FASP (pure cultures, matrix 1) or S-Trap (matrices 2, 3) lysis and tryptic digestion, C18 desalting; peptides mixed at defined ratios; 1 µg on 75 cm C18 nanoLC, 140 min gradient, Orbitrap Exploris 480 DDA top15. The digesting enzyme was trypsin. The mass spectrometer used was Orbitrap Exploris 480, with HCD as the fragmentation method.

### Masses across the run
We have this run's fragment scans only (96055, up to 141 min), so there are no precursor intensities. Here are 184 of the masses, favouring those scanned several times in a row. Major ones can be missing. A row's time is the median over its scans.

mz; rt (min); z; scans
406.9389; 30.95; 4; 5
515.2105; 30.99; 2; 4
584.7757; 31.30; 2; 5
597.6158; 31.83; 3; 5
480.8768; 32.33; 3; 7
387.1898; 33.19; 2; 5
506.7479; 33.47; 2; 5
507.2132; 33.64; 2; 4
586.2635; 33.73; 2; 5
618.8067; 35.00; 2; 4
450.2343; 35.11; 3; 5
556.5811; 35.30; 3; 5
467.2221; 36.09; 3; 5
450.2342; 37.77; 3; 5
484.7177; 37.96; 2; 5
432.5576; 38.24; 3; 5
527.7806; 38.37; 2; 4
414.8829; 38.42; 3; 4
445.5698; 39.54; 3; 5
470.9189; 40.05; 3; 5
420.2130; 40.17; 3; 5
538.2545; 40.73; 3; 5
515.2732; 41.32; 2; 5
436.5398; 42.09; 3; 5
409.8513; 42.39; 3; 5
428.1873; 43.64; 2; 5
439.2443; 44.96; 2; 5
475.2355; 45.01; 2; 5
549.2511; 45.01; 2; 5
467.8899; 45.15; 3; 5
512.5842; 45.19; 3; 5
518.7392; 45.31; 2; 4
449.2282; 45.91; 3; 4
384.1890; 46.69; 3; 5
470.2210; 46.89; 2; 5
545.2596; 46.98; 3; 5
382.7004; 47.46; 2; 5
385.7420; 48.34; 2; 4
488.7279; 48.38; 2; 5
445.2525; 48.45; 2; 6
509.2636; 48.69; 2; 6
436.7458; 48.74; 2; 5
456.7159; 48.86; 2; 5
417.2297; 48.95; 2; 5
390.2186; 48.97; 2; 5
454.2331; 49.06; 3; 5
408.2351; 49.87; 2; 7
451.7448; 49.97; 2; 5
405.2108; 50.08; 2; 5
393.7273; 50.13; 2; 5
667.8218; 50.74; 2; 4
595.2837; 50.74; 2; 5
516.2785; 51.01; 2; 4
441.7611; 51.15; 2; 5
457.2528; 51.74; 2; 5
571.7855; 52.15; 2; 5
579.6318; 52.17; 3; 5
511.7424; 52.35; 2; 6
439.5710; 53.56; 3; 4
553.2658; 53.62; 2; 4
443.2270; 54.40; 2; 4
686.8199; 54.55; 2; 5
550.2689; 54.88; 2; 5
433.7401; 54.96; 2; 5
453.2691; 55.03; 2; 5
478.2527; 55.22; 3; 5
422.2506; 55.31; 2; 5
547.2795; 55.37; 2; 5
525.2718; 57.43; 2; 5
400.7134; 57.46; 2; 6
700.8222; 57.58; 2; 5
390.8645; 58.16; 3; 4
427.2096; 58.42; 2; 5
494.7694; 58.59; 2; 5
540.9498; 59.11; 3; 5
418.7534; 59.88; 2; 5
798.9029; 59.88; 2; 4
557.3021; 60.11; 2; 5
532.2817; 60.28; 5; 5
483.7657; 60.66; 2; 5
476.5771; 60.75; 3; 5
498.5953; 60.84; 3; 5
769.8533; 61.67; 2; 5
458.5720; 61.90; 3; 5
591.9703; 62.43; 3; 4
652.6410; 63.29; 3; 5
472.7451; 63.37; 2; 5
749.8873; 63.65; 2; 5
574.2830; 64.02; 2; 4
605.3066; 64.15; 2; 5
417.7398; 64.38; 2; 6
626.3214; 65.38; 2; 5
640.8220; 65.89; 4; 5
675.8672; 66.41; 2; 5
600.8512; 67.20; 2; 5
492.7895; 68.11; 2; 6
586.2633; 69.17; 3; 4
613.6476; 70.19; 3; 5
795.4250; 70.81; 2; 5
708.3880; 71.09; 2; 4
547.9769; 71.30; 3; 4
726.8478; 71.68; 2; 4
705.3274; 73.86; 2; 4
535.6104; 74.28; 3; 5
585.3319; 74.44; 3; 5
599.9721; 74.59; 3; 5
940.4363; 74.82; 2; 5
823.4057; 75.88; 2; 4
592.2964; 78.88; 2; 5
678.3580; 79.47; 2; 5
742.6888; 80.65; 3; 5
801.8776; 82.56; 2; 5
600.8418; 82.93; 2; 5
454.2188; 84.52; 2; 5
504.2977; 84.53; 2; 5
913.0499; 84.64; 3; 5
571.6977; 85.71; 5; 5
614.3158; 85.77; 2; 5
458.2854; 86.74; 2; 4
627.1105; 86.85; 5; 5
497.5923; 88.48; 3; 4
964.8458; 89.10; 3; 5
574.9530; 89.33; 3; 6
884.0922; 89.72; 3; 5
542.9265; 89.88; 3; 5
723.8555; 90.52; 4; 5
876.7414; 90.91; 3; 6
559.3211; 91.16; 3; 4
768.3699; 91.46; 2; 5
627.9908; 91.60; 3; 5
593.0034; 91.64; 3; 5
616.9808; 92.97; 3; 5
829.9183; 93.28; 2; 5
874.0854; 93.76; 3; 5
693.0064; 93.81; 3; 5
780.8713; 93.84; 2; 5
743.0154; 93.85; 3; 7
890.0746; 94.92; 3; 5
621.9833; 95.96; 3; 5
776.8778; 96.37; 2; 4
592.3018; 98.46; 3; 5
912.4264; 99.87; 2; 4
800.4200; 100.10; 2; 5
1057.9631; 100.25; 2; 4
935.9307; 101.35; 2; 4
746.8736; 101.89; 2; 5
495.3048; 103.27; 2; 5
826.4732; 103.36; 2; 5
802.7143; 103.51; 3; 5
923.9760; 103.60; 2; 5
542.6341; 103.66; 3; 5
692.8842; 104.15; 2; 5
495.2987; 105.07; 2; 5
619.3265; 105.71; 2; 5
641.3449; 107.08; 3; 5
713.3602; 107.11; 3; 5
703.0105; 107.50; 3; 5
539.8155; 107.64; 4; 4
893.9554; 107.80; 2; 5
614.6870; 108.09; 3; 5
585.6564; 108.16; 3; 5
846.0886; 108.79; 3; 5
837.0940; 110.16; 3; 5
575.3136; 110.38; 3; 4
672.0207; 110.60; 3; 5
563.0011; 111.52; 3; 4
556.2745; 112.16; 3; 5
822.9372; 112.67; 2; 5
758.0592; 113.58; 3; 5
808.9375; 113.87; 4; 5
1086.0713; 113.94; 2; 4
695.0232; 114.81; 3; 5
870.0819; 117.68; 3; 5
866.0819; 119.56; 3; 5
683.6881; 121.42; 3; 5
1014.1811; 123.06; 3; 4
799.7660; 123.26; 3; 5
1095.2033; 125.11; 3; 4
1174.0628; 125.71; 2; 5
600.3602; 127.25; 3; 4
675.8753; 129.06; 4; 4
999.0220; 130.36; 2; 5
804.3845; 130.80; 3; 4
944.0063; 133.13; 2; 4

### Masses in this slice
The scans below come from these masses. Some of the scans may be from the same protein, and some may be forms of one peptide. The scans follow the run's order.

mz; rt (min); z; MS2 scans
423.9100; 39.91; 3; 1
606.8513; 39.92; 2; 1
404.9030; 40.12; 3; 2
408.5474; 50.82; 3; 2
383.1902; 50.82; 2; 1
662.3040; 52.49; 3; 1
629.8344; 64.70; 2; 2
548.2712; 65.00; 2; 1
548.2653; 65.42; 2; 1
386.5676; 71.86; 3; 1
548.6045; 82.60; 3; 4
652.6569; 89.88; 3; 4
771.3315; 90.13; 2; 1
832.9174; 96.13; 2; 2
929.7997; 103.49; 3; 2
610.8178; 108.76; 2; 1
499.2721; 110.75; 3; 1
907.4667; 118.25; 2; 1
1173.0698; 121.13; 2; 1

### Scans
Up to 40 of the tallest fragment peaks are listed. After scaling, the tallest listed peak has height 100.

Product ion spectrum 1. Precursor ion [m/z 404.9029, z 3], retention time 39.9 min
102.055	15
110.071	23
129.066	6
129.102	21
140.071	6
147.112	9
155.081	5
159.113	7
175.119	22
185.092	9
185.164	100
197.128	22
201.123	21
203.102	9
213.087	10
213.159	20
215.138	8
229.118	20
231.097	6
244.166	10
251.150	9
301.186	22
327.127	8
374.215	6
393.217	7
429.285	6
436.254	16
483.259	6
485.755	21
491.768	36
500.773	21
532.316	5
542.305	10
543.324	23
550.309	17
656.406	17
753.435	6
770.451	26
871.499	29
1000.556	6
Proposed peptide: LVETNLNKGPK
Assignment confidence: near certain, 99%
Protein: CarD family transcriptional regulator (RL4615, Q1MAE0, Rhizobium johnstonii)
Peak assignments: 147.112 y1; 244.166 y2; 301.186 y3; 429.285 y4; 543.324 y5; 656.406 y6; 770.451 y7; 871.499 y8; 436.254 y8^2+; 500.773 y9^2+; 550.309 y10^2+; 213.159 b2; 129.102 y1-18; 491.768 y9-18^2+; 185.164 a2; 155.081 int(GP); 201.123 int(VE-28); 203.102 int(ET-28); 213.087 int(ET-18); 229.118 int(VE); 231.097 int(ET); 102.055 E immonium

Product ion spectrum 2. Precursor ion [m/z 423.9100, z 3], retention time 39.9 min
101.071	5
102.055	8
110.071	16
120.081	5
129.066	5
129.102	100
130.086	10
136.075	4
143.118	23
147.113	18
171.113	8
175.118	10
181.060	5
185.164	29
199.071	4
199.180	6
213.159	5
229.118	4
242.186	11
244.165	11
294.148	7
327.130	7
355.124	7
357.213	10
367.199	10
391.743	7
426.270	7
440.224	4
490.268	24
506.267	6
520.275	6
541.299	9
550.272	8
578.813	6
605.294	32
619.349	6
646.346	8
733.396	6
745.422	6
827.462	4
Against scan 1, this peptide measures about 57.02 Da heavier. Shared peaks include that scan's b2, y1 and y2. Moved by the same mass, divided by the ion's charge: that scan's y7 to 827.462, y10^2+ to 578.813.
Proposed peptide: LVETNLNK[Carbamidomethyl]GPK
Assignment confidence: likely, 70%
Protein: CarD family transcriptional regulator (RL4615, Q1MAE0, Rhizobium johnstonii), if the peptide is right
Peak assignments: 147.113 y1; 244.165 y2; 357.213 y6^2+; 827.462 y7; 578.813 y10^2+; 213.159 b2; 129.102 y1-18; 130.086 y1-17; 520.275 y9-18^2+; 185.164 a2; 102.055 E immonium

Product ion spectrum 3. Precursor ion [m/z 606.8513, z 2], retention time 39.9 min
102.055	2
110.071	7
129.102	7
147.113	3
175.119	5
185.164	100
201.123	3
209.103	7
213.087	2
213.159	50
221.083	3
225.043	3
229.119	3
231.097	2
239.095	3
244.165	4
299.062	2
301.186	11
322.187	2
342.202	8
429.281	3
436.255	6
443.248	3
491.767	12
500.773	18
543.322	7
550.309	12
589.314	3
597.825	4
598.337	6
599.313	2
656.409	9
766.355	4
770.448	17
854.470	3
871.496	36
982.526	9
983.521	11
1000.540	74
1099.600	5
Same neutral mass as scan 1, at another charge and at about the same time. The peaks in common include that scan's y4, y5, y6, y7, y8, y8^2+, y9^2+ and y10^2+.
Proposed peptide: LVETNLNKGPK
Assignment confidence: near certain, 99%
Protein: CarD family transcriptional regulator (RL4615, Q1MAE0, Rhizobium johnstonii)
Peak assignments: 147.113 y1; 244.165 y2; 301.186 y3; 429.281 y4; 543.322 y5; 656.409 y6; 770.448 y7; 871.496 y8; 436.255 y8^2+; 1000.540 y9; 500.773 y9^2+; 1099.600 y10; 550.309 y10^2+; 213.159 b2; 342.202 b3; 443.248 b4; 129.102 y1-18; 854.470 y8-17; 982.526 y9-18; 983.521 y9-17; 491.767 y9-18^2+; 185.164 a2; 598.337 parent-17^2+; 201.123 int(VE-28); 213.087 int(ET-18); 229.119 int(VE); 231.097 int(ET); 102.055 E immonium

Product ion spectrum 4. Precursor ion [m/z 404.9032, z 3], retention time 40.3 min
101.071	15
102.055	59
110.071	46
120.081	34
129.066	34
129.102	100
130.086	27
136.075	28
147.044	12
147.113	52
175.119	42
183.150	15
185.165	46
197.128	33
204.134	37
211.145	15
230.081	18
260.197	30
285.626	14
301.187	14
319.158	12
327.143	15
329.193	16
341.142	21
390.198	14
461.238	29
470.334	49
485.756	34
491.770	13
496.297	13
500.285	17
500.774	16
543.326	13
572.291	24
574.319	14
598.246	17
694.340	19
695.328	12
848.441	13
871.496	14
Same neutral mass as scan 3, in a different charge state and at about the same time. Recurring here: that scan's y1, y3, y5, y8 and y9^2+.
Proposed peptide: LVETNLNKGPK
Assignment confidence: near certain, 99%
Protein: CarD family transcriptional regulator (RL4615, Q1MAE0, Rhizobium johnstonii)
Peak assignments: 147.113 y1; 301.187 y3; 543.326 y5; 871.496 y8; 500.774 y9^2+; 129.102 y1-18; 130.086 y1-17; 491.770 y9-18^2+; 185.165 a2; 102.055 E immonium

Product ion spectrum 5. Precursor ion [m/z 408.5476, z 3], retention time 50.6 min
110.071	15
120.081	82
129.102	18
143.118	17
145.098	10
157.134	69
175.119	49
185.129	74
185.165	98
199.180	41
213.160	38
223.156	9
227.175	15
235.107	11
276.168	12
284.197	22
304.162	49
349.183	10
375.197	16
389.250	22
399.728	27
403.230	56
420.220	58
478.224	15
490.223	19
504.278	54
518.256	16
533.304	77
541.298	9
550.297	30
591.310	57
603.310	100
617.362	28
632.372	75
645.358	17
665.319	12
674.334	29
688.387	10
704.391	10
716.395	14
Proposed peptide: KLSETDFVER
Assignment confidence: near certain, 99%
Protein: CarD family transcriptional regulator (RL4615, Q1MAE0, Rhizobium johnstonii)
Peak assignments: 175.119 y1; 304.162 y2; 403.230 y3; 550.297 y4; 665.319 y5; 674.334 b6; 541.298 b5-18; 120.081 F immonium

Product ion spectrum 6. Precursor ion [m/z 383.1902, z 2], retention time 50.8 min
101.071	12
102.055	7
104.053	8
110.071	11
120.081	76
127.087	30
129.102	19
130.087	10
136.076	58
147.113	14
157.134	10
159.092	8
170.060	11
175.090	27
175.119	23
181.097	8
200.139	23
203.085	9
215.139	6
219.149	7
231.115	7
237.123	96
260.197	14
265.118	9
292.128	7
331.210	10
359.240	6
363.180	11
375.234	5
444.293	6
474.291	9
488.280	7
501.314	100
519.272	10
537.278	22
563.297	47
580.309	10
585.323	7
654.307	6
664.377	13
Proposed peptide: AMSIGMR
Assignment confidence: very likely, 85%
Protein: CarD family transcriptional regulator (RL4615, Q1MAE0, Rhizobium johnstonii)
Peak assignments: 175.119 y1; 363.180 y3; 563.297 y5; 203.085 b2; 175.090 a2; 104.053 M immonium
Likely co-fragmented peptide: TYGLGVR (2+), giving 265.118 b2; 331.210 y3; 444.293 y4; 501.314 y5; 664.377 y6

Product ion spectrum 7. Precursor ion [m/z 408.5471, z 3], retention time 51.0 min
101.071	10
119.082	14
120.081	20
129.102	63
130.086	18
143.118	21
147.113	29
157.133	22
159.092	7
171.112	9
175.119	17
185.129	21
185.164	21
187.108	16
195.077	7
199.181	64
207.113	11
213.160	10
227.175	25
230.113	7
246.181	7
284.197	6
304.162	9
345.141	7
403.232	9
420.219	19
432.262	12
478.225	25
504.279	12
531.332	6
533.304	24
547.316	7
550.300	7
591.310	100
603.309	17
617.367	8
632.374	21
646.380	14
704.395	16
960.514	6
The same precursor as scan 5 and at about the same time. Shared peaks include that scan's y1, y2, y3 and y4.
Proposed peptide: KLSETDFVER
Assignment confidence: very likely, 90%
Protein: CarD family transcriptional regulator (RL4615, Q1MAE0, Rhizobium johnstonii)
Peak assignments: 175.119 y1; 304.162 y2; 403.232 y3; 550.300 y4; 120.081 F immonium
Likely co-fragmented peptide: TQDVVKEGDKVWVK (4+), giving 147.113 y1; 230.113 b2; 246.181 y2; 345.141 b3; 432.262 y3; 531.332 y4; 960.514 y8

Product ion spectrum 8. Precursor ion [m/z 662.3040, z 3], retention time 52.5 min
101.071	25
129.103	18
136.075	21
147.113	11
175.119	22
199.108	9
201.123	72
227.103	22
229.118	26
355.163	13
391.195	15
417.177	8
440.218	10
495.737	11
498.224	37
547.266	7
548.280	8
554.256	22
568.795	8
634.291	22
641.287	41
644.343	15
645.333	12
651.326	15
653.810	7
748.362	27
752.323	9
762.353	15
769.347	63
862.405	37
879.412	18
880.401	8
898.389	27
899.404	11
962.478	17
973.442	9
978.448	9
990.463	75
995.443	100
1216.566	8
Proposed peptide: DLYRAENQPEQSYSER
Assignment confidence: near certain, 99%
Protein: CarD family transcriptional regulator (RL4615, Q1MAE0, Rhizobium johnstonii)
Peak assignments: 175.119 y1; 391.195 y3; 554.256 y4; 641.287 y5; 769.347 y6; 898.389 y7; 995.443 y8; 498.224 y8^2+; 229.118 b2; 548.280 b4; 748.362 b6; 862.405 b7; 990.463 b8; 495.737 b8^2+; 1216.566 b10; 752.323 y6-17; 973.442 b8-17; 201.123 a2; 199.108 int(PE-28); 227.103 int(PE); 355.163 int(QPE); 101.071 Q immonium; 136.075 Y immonium

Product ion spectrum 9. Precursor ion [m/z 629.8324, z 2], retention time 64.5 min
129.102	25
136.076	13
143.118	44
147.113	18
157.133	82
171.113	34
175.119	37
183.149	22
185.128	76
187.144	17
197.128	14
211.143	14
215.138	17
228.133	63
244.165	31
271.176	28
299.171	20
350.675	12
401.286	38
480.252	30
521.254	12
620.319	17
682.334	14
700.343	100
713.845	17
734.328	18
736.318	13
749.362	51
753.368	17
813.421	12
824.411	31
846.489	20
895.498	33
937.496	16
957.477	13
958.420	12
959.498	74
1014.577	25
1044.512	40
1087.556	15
Proposed peptide: LTSGSLPPMAER
Assignment confidence: likely, 75%
Competing matches: AVGAPIEVAGM[Oxidation]AR at M+1 (long shot, 10%)
Protein: Substrate-binding component of ABC transporter (pRL110053, Q1M6Y4, Rhizobium johnstonii), if the peptide is right
Peak assignments under the best match: 175.119 y1; 700.343 y6; 350.675 y6^2+; 813.421 y7; 957.477 y9; 1044.512 y10; 215.138 b2; 682.334 y6-18; 197.128 b2-18; 187.144 a2

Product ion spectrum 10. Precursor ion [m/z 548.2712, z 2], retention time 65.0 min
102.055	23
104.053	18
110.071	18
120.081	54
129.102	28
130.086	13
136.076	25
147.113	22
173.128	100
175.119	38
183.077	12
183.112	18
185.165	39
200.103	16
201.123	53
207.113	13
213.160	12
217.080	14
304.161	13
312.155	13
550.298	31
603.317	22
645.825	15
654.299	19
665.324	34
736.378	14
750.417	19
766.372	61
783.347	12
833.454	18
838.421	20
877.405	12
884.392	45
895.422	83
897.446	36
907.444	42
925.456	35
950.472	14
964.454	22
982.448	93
Compared with scan 7, this peptide measures about 128.09 Da lighter. Recurring here: that scan's y1, y2 and y4.
Proposed peptide: LSETDFVER
Assignment confidence: near certain, 99%
Protein: CarD family transcriptional regulator (RL4615, Q1MAE0, Rhizobium johnstonii)
Peak assignments: 175.119 y1; 304.161 y2; 550.298 y4; 665.324 y5; 766.372 y6; 895.422 y7; 982.448 y8; 201.123 b2; 877.405 y7-18; 183.112 b2-18; 312.155 b3-18; 173.128 a2; 217.080 int(SE); 102.055 E immonium; 120.081 F immonium

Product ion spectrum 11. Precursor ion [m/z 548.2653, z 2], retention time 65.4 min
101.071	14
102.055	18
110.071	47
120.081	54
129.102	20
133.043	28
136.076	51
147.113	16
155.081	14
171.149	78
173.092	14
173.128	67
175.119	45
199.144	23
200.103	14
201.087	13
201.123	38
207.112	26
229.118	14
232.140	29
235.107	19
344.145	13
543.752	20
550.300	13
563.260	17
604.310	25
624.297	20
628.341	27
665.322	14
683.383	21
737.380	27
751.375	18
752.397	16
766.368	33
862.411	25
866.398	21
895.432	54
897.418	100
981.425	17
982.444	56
The same precursor as scan 10 and at about the same time. Recurring here: scan 10's b2, y1, y4, y5, y6 and y8.
Proposed peptide: LSETDFVER
Assignment confidence: very likely, 90%
Protein: CarD family transcriptional regulator (RL4615, Q1MAE0, Rhizobium johnstonii)
Peak assignments: 175.119 y1; 550.300 y4; 665.322 y5; 766.368 y6; 982.444 y8; 201.123 b2; 173.128 a2; 102.055 E immonium; 120.081 F immonium
Likely co-fragmented peptide: LDDFGGDISR (2+), giving 229.118 b2; 344.145 b3; 751.375 y7; 866.398 y8; 981.425 y9

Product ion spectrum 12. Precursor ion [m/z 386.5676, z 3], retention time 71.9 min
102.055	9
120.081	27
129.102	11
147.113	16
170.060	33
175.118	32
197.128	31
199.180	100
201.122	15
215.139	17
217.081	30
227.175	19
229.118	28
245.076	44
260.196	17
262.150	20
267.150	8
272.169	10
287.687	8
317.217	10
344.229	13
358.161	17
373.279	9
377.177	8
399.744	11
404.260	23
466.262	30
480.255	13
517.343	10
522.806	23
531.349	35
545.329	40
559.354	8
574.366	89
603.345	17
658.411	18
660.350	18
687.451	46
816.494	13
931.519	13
Proposed peptide: LLDELGLTKR
Assignment confidence: likely, 80%
Competing matches: LLDEIGLTKR (long shot, 15%)
Protein: Substrate-binding component of ABC transporter (pRL110053, Q1M6Y4, Rhizobium johnstonii)
Peak assignments under the best match: 175.118 y1; 404.260 y3; 517.343 y4; 574.366 y5; 287.687 y5^2+; 687.451 y6; 344.229 y6^2+; 816.494 y7; 931.519 y8; 466.262 y8^2+; 522.806 y9^2+; 227.175 b2; 399.744 y7-18^2+; 199.180 a2; 197.128 int(LT-18); 201.122 int(LD-28); 215.139 int(LT); 217.081 int(DE-28); 229.118 int(LD); 245.076 int(DE); 358.161 int(LDE); 102.055 E immonium

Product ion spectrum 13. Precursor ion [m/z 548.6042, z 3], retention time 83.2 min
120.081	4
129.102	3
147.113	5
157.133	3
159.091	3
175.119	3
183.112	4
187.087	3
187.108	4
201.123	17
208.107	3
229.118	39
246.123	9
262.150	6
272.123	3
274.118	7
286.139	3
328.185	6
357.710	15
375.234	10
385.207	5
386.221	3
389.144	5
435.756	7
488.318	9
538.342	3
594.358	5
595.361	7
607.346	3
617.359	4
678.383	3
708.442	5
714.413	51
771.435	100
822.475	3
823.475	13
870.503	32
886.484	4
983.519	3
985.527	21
Proposed peptide: unidentified

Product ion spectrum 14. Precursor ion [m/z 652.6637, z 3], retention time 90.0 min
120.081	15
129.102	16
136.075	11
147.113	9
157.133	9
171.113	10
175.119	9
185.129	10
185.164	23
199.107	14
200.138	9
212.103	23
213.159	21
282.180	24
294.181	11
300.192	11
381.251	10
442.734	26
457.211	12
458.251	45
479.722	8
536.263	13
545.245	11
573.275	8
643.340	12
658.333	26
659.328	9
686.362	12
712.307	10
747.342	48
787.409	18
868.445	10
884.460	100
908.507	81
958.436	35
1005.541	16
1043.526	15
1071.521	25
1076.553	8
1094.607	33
Proposed peptide: SYRPENPNLPTLDPWR at M+1
Assignment confidence: near certain, 99%
Protein: Substrate-binding component of ABC transporter (pRL110053, Q1M6Y4, Rhizobium johnstonii)
Peak assignments: 175.119 y1; 458.251 y3; 573.275 y4; 686.362 y5; 787.409 y6; 884.460 y7; 442.734 y7^2+; 747.342 b6; 958.436 b8; 479.722 b8^2+; 1071.521 b9; 536.263 b9^2+; 1043.526 a9; 171.113 int(PT-28); 199.107 int(PT); 212.103 int(NP); 136.075 Y immonium

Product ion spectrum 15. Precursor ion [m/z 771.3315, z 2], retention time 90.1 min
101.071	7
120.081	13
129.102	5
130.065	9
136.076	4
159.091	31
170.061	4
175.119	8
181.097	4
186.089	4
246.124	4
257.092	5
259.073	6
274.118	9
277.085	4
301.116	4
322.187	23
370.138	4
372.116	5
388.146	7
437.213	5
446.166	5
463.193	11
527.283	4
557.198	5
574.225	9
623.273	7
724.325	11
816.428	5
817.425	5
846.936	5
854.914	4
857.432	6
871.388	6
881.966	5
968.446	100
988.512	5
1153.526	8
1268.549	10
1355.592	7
Proposed peptide: WSDGQPFTADDFR
Assignment confidence: very likely, 90%
Protein: Substrate-binding component of ABC transporter (pRL110053, Q1M6Y4, Rhizobium johnstonii)
Peak assignments: 175.119 y1; 322.187 y2; 437.213 y3; 623.273 y5; 724.325 y6; 871.388 y7; 968.446 y8; 1153.526 y10; 1268.549 y11; 1355.592 y12; 274.118 b2; 446.166 b4; 574.225 b5; 557.198 b5-17; 246.124 a2; 186.089 int(GQ); 301.116 int(DGQ); 388.146 int(SDGQ); 101.071 Q immonium; 120.081 F immonium; 159.091 W immonium

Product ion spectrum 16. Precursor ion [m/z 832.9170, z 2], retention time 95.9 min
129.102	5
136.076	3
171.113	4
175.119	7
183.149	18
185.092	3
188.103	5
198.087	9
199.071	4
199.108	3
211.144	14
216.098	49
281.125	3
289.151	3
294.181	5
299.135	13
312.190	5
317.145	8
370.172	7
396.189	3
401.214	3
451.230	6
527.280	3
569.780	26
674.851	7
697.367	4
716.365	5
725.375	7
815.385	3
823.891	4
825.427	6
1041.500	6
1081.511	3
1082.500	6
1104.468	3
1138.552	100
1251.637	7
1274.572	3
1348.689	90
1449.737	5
Proposed peptide: NTTPLPSEQFVFER
Assignment confidence: near certain, 99%
Protein: Substrate-binding component of ABC transporter (pRL110053, Q1M6Y4, Rhizobium johnstonii)
Peak assignments: 175.119 y1; 451.230 y3; 697.367 y5; 825.427 y6; 1041.500 y8; 1138.552 y9; 569.780 y9^2+; 1251.637 y10; 1348.689 y11; 674.851 y11^2+; 1449.737 y12; 725.375 y12^2+; 216.098 b2; 317.145 b3; 527.280 b5; 716.365 y12-18^2+; 198.087 b2-18; 199.071 b2-17; 299.135 b3-18; 396.189 b4-18; 188.103 a2; 289.151 a3; 171.113 int(TP-28); 183.149 int(PL-28); 185.092 int(PS); 199.108 int(TP); 211.144 int(PL); 294.181 int(TPL-18); 312.190 int(TPL)

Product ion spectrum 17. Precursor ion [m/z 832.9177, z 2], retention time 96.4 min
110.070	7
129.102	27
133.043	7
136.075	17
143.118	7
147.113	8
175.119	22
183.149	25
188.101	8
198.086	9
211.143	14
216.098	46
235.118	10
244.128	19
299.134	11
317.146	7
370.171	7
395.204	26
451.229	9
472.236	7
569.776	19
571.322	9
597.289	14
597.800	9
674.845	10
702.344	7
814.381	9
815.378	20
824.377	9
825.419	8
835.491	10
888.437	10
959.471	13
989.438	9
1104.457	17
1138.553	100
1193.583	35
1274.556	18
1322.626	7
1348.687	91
The same precursor as scan 16 and at about the same time. Shared peaks include scan 16's b3, y1, y3, y6, y9, y9^2+, y11 and y11^2+.
Proposed peptide: NTTPLPSEQFVFER
Assignment confidence: very likely, 90%
Protein: Substrate-binding component of ABC transporter (pRL110053, Q1M6Y4, Rhizobium johnstonii)
Peak assignments: 175.119 y1; 451.229 y3; 825.419 y6; 1138.553 y9; 569.776 y9^2+; 1348.687 y11; 674.845 y11^2+; 216.098 b2; 317.146 b3; 198.086 b2-18; 299.134 b3-18; 188.101 a2; 183.149 int(PL-28); 211.143 int(PL)

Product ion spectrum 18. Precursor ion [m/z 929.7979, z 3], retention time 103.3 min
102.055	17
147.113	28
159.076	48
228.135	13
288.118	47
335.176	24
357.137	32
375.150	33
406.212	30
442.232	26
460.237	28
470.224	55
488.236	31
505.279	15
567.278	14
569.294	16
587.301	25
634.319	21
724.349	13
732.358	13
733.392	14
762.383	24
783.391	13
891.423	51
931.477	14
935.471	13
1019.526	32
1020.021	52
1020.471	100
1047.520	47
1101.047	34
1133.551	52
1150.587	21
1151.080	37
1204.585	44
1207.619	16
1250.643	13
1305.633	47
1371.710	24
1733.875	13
Proposed peptide: TGESIVYPAHGVGTITAIEEQEVAGMK
Assignment confidence: near certain, 99%
Protein: CarD family transcriptional regulator (RL4615, Q1MAE0, Rhizobium johnstonii)
Peak assignments: 147.113 y1; 335.176 y3; 406.212 y4; 505.279 y5; 634.319 y6; 762.383 y7; 891.423 y8; 1020.471 y9; 1133.551 y10; 567.278 y10^2+; 1204.585 y11; 1305.633 y12; 935.471 y18^2+; 1019.526 y20^2+; 1101.047 y21^2+; 1150.587 y22^2+; 1250.643 y24^2+; 159.076 b2; 288.118 b3; 375.150 b4; 488.236 b5; 587.301 b6; 357.137 b4-18; 470.224 b5-18; 569.294 b6-18; 732.358 b7-18; 460.237 a5; 228.135 int(VAG); 102.055 E immonium; 1020.021 y20^2+ 13C; 1151.080 y22^2+ 13C

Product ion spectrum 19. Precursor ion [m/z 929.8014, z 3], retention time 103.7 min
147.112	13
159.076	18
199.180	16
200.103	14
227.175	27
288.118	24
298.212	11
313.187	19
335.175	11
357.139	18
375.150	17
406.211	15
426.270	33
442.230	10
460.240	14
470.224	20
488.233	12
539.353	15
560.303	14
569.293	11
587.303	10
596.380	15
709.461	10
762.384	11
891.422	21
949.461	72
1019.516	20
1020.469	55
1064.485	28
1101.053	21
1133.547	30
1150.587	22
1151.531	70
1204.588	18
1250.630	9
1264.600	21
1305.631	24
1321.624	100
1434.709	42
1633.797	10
The same precursor as scan 18 and at about the same time. The peaks in common include scan 18's y9, y10, y11, y12, y20^2+, y21^2+, y22^2+ and y24^2+.
Proposed peptide: TGESIVYPAHGVGTITAIEEQEVAGMK
Assignment confidence: near certain, 99%
Protein: CarD family transcriptional regulator (RL4615, Q1MAE0, Rhizobium johnstonii)
Peak assignments: 147.112 y1; 335.175 y3; 406.211 y4; 762.384 y7; 891.422 y8; 1020.469 y9; 1133.547 y10; 1204.588 y11; 1305.631 y12; 1019.516 y20^2+; 1101.053 y21^2+; 1150.587 y22^2+; 1250.630 y24^2+; 159.076 b2; 288.118 b3; 375.150 b4; 488.233 b5; 587.303 b6; 357.139 b4-18; 470.224 b5-18; 569.293 b6-18; 460.240 a5
Likely co-fragmented peptide: ILAQLGLSDPYEGQDLK (2+), giving 227.175 b2; 298.212 b3; 426.270 b4; 539.353 b5; 560.303 y5; 596.380 b6; 709.461 b7; 949.461 y8; 1064.485 y9; 1264.600 y11; 1321.624 y12; 1434.709 y13; 1633.797 y15

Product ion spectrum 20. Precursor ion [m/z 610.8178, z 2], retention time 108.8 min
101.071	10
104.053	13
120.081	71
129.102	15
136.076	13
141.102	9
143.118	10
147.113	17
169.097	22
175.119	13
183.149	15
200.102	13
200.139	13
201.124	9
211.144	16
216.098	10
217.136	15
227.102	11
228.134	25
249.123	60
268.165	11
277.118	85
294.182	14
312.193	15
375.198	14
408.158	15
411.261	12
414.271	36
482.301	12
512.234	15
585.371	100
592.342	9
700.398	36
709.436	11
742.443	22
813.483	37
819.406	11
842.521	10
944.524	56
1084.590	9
Proposed peptide: FEMLDPLTVR
Assignment confidence: near certain, 99%
Protein: Substrate-binding component of ABC transporter (pRL110053, Q1M6Y4, Rhizobium johnstonii)
Peak assignments: 175.119 y1; 585.371 y5; 700.398 y6; 813.483 y7; 944.524 y8; 277.118 b2; 408.158 b3; 249.123 a2; 183.149 int(PL-28); 201.124 int(TV); 211.144 int(PL); 294.182 int(PLT-18); 312.193 int(PLT); 411.261 int(PLTV); 104.053 M immonium; 120.081 F immonium

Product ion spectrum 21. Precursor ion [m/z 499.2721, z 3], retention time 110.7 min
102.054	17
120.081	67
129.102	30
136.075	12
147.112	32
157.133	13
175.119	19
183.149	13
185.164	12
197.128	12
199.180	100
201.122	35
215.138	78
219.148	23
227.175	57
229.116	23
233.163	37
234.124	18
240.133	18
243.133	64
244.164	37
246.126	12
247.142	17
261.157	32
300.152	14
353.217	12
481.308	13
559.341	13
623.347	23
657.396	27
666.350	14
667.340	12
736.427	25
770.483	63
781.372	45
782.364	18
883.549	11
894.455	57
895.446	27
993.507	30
Proposed peptide: LELFVIDFEKDK
Assignment confidence: near certain, 99%
Protein: CarD family transcriptional regulator (RL4615, Q1MAE0, Rhizobium johnstonii)
Peak assignments: 147.112 y1; 666.350 y5; 781.372 y6; 894.455 y7; 993.507 y8; 243.133 b2; 129.102 y1-18; 215.138 a2; 102.054 E immonium; 120.081 F immonium

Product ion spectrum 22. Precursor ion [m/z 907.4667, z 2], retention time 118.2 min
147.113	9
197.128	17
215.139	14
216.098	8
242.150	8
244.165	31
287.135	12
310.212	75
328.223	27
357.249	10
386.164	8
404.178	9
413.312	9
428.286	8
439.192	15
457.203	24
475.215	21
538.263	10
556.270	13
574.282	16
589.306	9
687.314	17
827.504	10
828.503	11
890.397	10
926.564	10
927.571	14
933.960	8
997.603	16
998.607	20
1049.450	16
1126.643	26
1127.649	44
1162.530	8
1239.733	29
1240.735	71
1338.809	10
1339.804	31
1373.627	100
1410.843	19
Proposed peptide: ITLLPNLNC[Carbamidomethyl]ADEVWR
Assignment confidence: very likely, 90%
Protein: Substrate-binding component of ABC transporter (pRL110053, Q1M6Y4, Rhizobium johnstonii)
Peak assignments: 589.306 y4; 1049.450 y8; 1162.530 y9; 1373.627 y11; 687.314 y11^2+; 215.139 b2; 328.223 b3; 197.128 b2-18; 310.212 b3-18
Likely co-fragmented peptide: STSGAAVIEAVNTALALPK (2+), giving 147.113 y1; 244.165 y2; 357.249 y3; 404.178 b5; 428.286 y4; 475.215 b6; 574.282 b7; 827.504 y8; 926.564 y9; 997.603 y10; 1126.643 y11; 1239.733 y12

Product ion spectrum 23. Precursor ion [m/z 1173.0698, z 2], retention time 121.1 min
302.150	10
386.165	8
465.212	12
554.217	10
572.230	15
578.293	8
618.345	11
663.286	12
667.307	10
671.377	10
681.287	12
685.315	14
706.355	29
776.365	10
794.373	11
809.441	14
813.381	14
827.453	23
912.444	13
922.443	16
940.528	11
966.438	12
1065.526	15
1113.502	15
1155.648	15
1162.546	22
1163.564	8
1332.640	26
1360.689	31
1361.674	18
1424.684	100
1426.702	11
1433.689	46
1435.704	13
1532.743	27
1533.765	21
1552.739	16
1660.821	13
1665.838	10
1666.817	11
Proposed peptide: AGAGEADLQVTGIDFNDYTFLK
Assignment confidence: very likely, 90%
Protein: Substrate-binding component of ABC transporter (pRL110053, Q1M6Y4, Rhizobium johnstonii)
Peak assignments: 671.377 y5; 1162.546 y9; 1332.640 y11; 1433.689 y12; 1532.743 y13; 1660.821 y14; 386.165 b5; 572.230 b7; 685.315 b8; 813.381 b9; 912.444 b10; 554.217 b7-18; 667.307 b8-18
Likely co-fragmented peptide: DTPGFYLQPTLFTEATNQM[Oxidation]R (2+), giving 681.287 b6; 794.373 b7; 1113.502 y9; 1424.684 y12; 1552.739 y13

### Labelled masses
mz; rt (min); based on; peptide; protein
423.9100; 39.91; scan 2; LVETNLNK[Carbamidomethyl]GPK (uncertain); CarD family transcriptional regulator (Q1MAE0), if the peptide is right
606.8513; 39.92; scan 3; LVETNLNKGPK; CarD family transcriptional regulator (Q1MAE0)
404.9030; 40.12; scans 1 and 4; LVETNLNKGPK; CarD family transcriptional regulator (Q1MAE0)
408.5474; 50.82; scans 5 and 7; KLSETDFVER; CarD family transcriptional regulator (Q1MAE0)
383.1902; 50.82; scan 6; AMSIGMR; CarD family transcriptional regulator (Q1MAE0)
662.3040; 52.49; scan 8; DLYRAENQPEQSYSER; CarD family transcriptional regulator (Q1MAE0)
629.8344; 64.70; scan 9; LTSGSLPPMAER (uncertain); Substrate-binding component of ABC transporter (Q1M6Y4), if the peptide is right
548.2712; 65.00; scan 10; LSETDFVER; CarD family transcriptional regulator (Q1MAE0)
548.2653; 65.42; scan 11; LSETDFVER; CarD family transcriptional regulator (Q1MAE0)
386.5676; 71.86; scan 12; LLDELGLTKR (I or L uncertain); Substrate-binding component of ABC transporter (Q1M6Y4)
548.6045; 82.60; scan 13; unknown; -
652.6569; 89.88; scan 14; SYRPENPNLPTLDPWR at M+1; Substrate-binding component of ABC transporter (Q1M6Y4)
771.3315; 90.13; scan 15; WSDGQPFTADDFR; Substrate-binding component of ABC transporter (Q1M6Y4)
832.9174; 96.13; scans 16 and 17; NTTPLPSEQFVFER; Substrate-binding component of ABC transporter (Q1M6Y4)
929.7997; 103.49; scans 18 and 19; TGESIVYPAHGVGTITAIEEQEVAGMK; CarD family transcriptional regulator (Q1MAE0)
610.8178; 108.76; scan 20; FEMLDPLTVR; Substrate-binding component of ABC transporter (Q1M6Y4)
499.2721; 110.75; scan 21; LELFVIDFEKDK; CarD family transcriptional regulator (Q1MAE0)
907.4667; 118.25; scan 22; ITLLPNLNC[Carbamidomethyl]ADEVWR; Substrate-binding component of ABC transporter (Q1M6Y4)
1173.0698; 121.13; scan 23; AGAGEADLQVTGIDFNDYTFLK; Substrate-binding component of ABC transporter (Q1M6Y4)

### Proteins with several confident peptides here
- Scans 1, 3, 4, 5, 6, 7, 8, 10, 11, 18, 19 and 21: 7 peptides of CarD family transcriptional regulator (RL4615, Q1MAE0, Rhizobium johnstonii). These scans cover residues 17-55, 65-81, 122-137 and 165-175 of its 190 residues. Scan 2 may belong here too.
- Scans 12, 14, 15, 16, 17, 20, 22 and 23: 7 peptides of Substrate-binding component of ABC transporter (pRL110053, Q1M6Y4, Rhizobium johnstonii). These scans cover residues 127-139, 169-178, 243-272, 306-327, 348-362 and 425-434 of its 635 residues. Scan 9 may belong here too.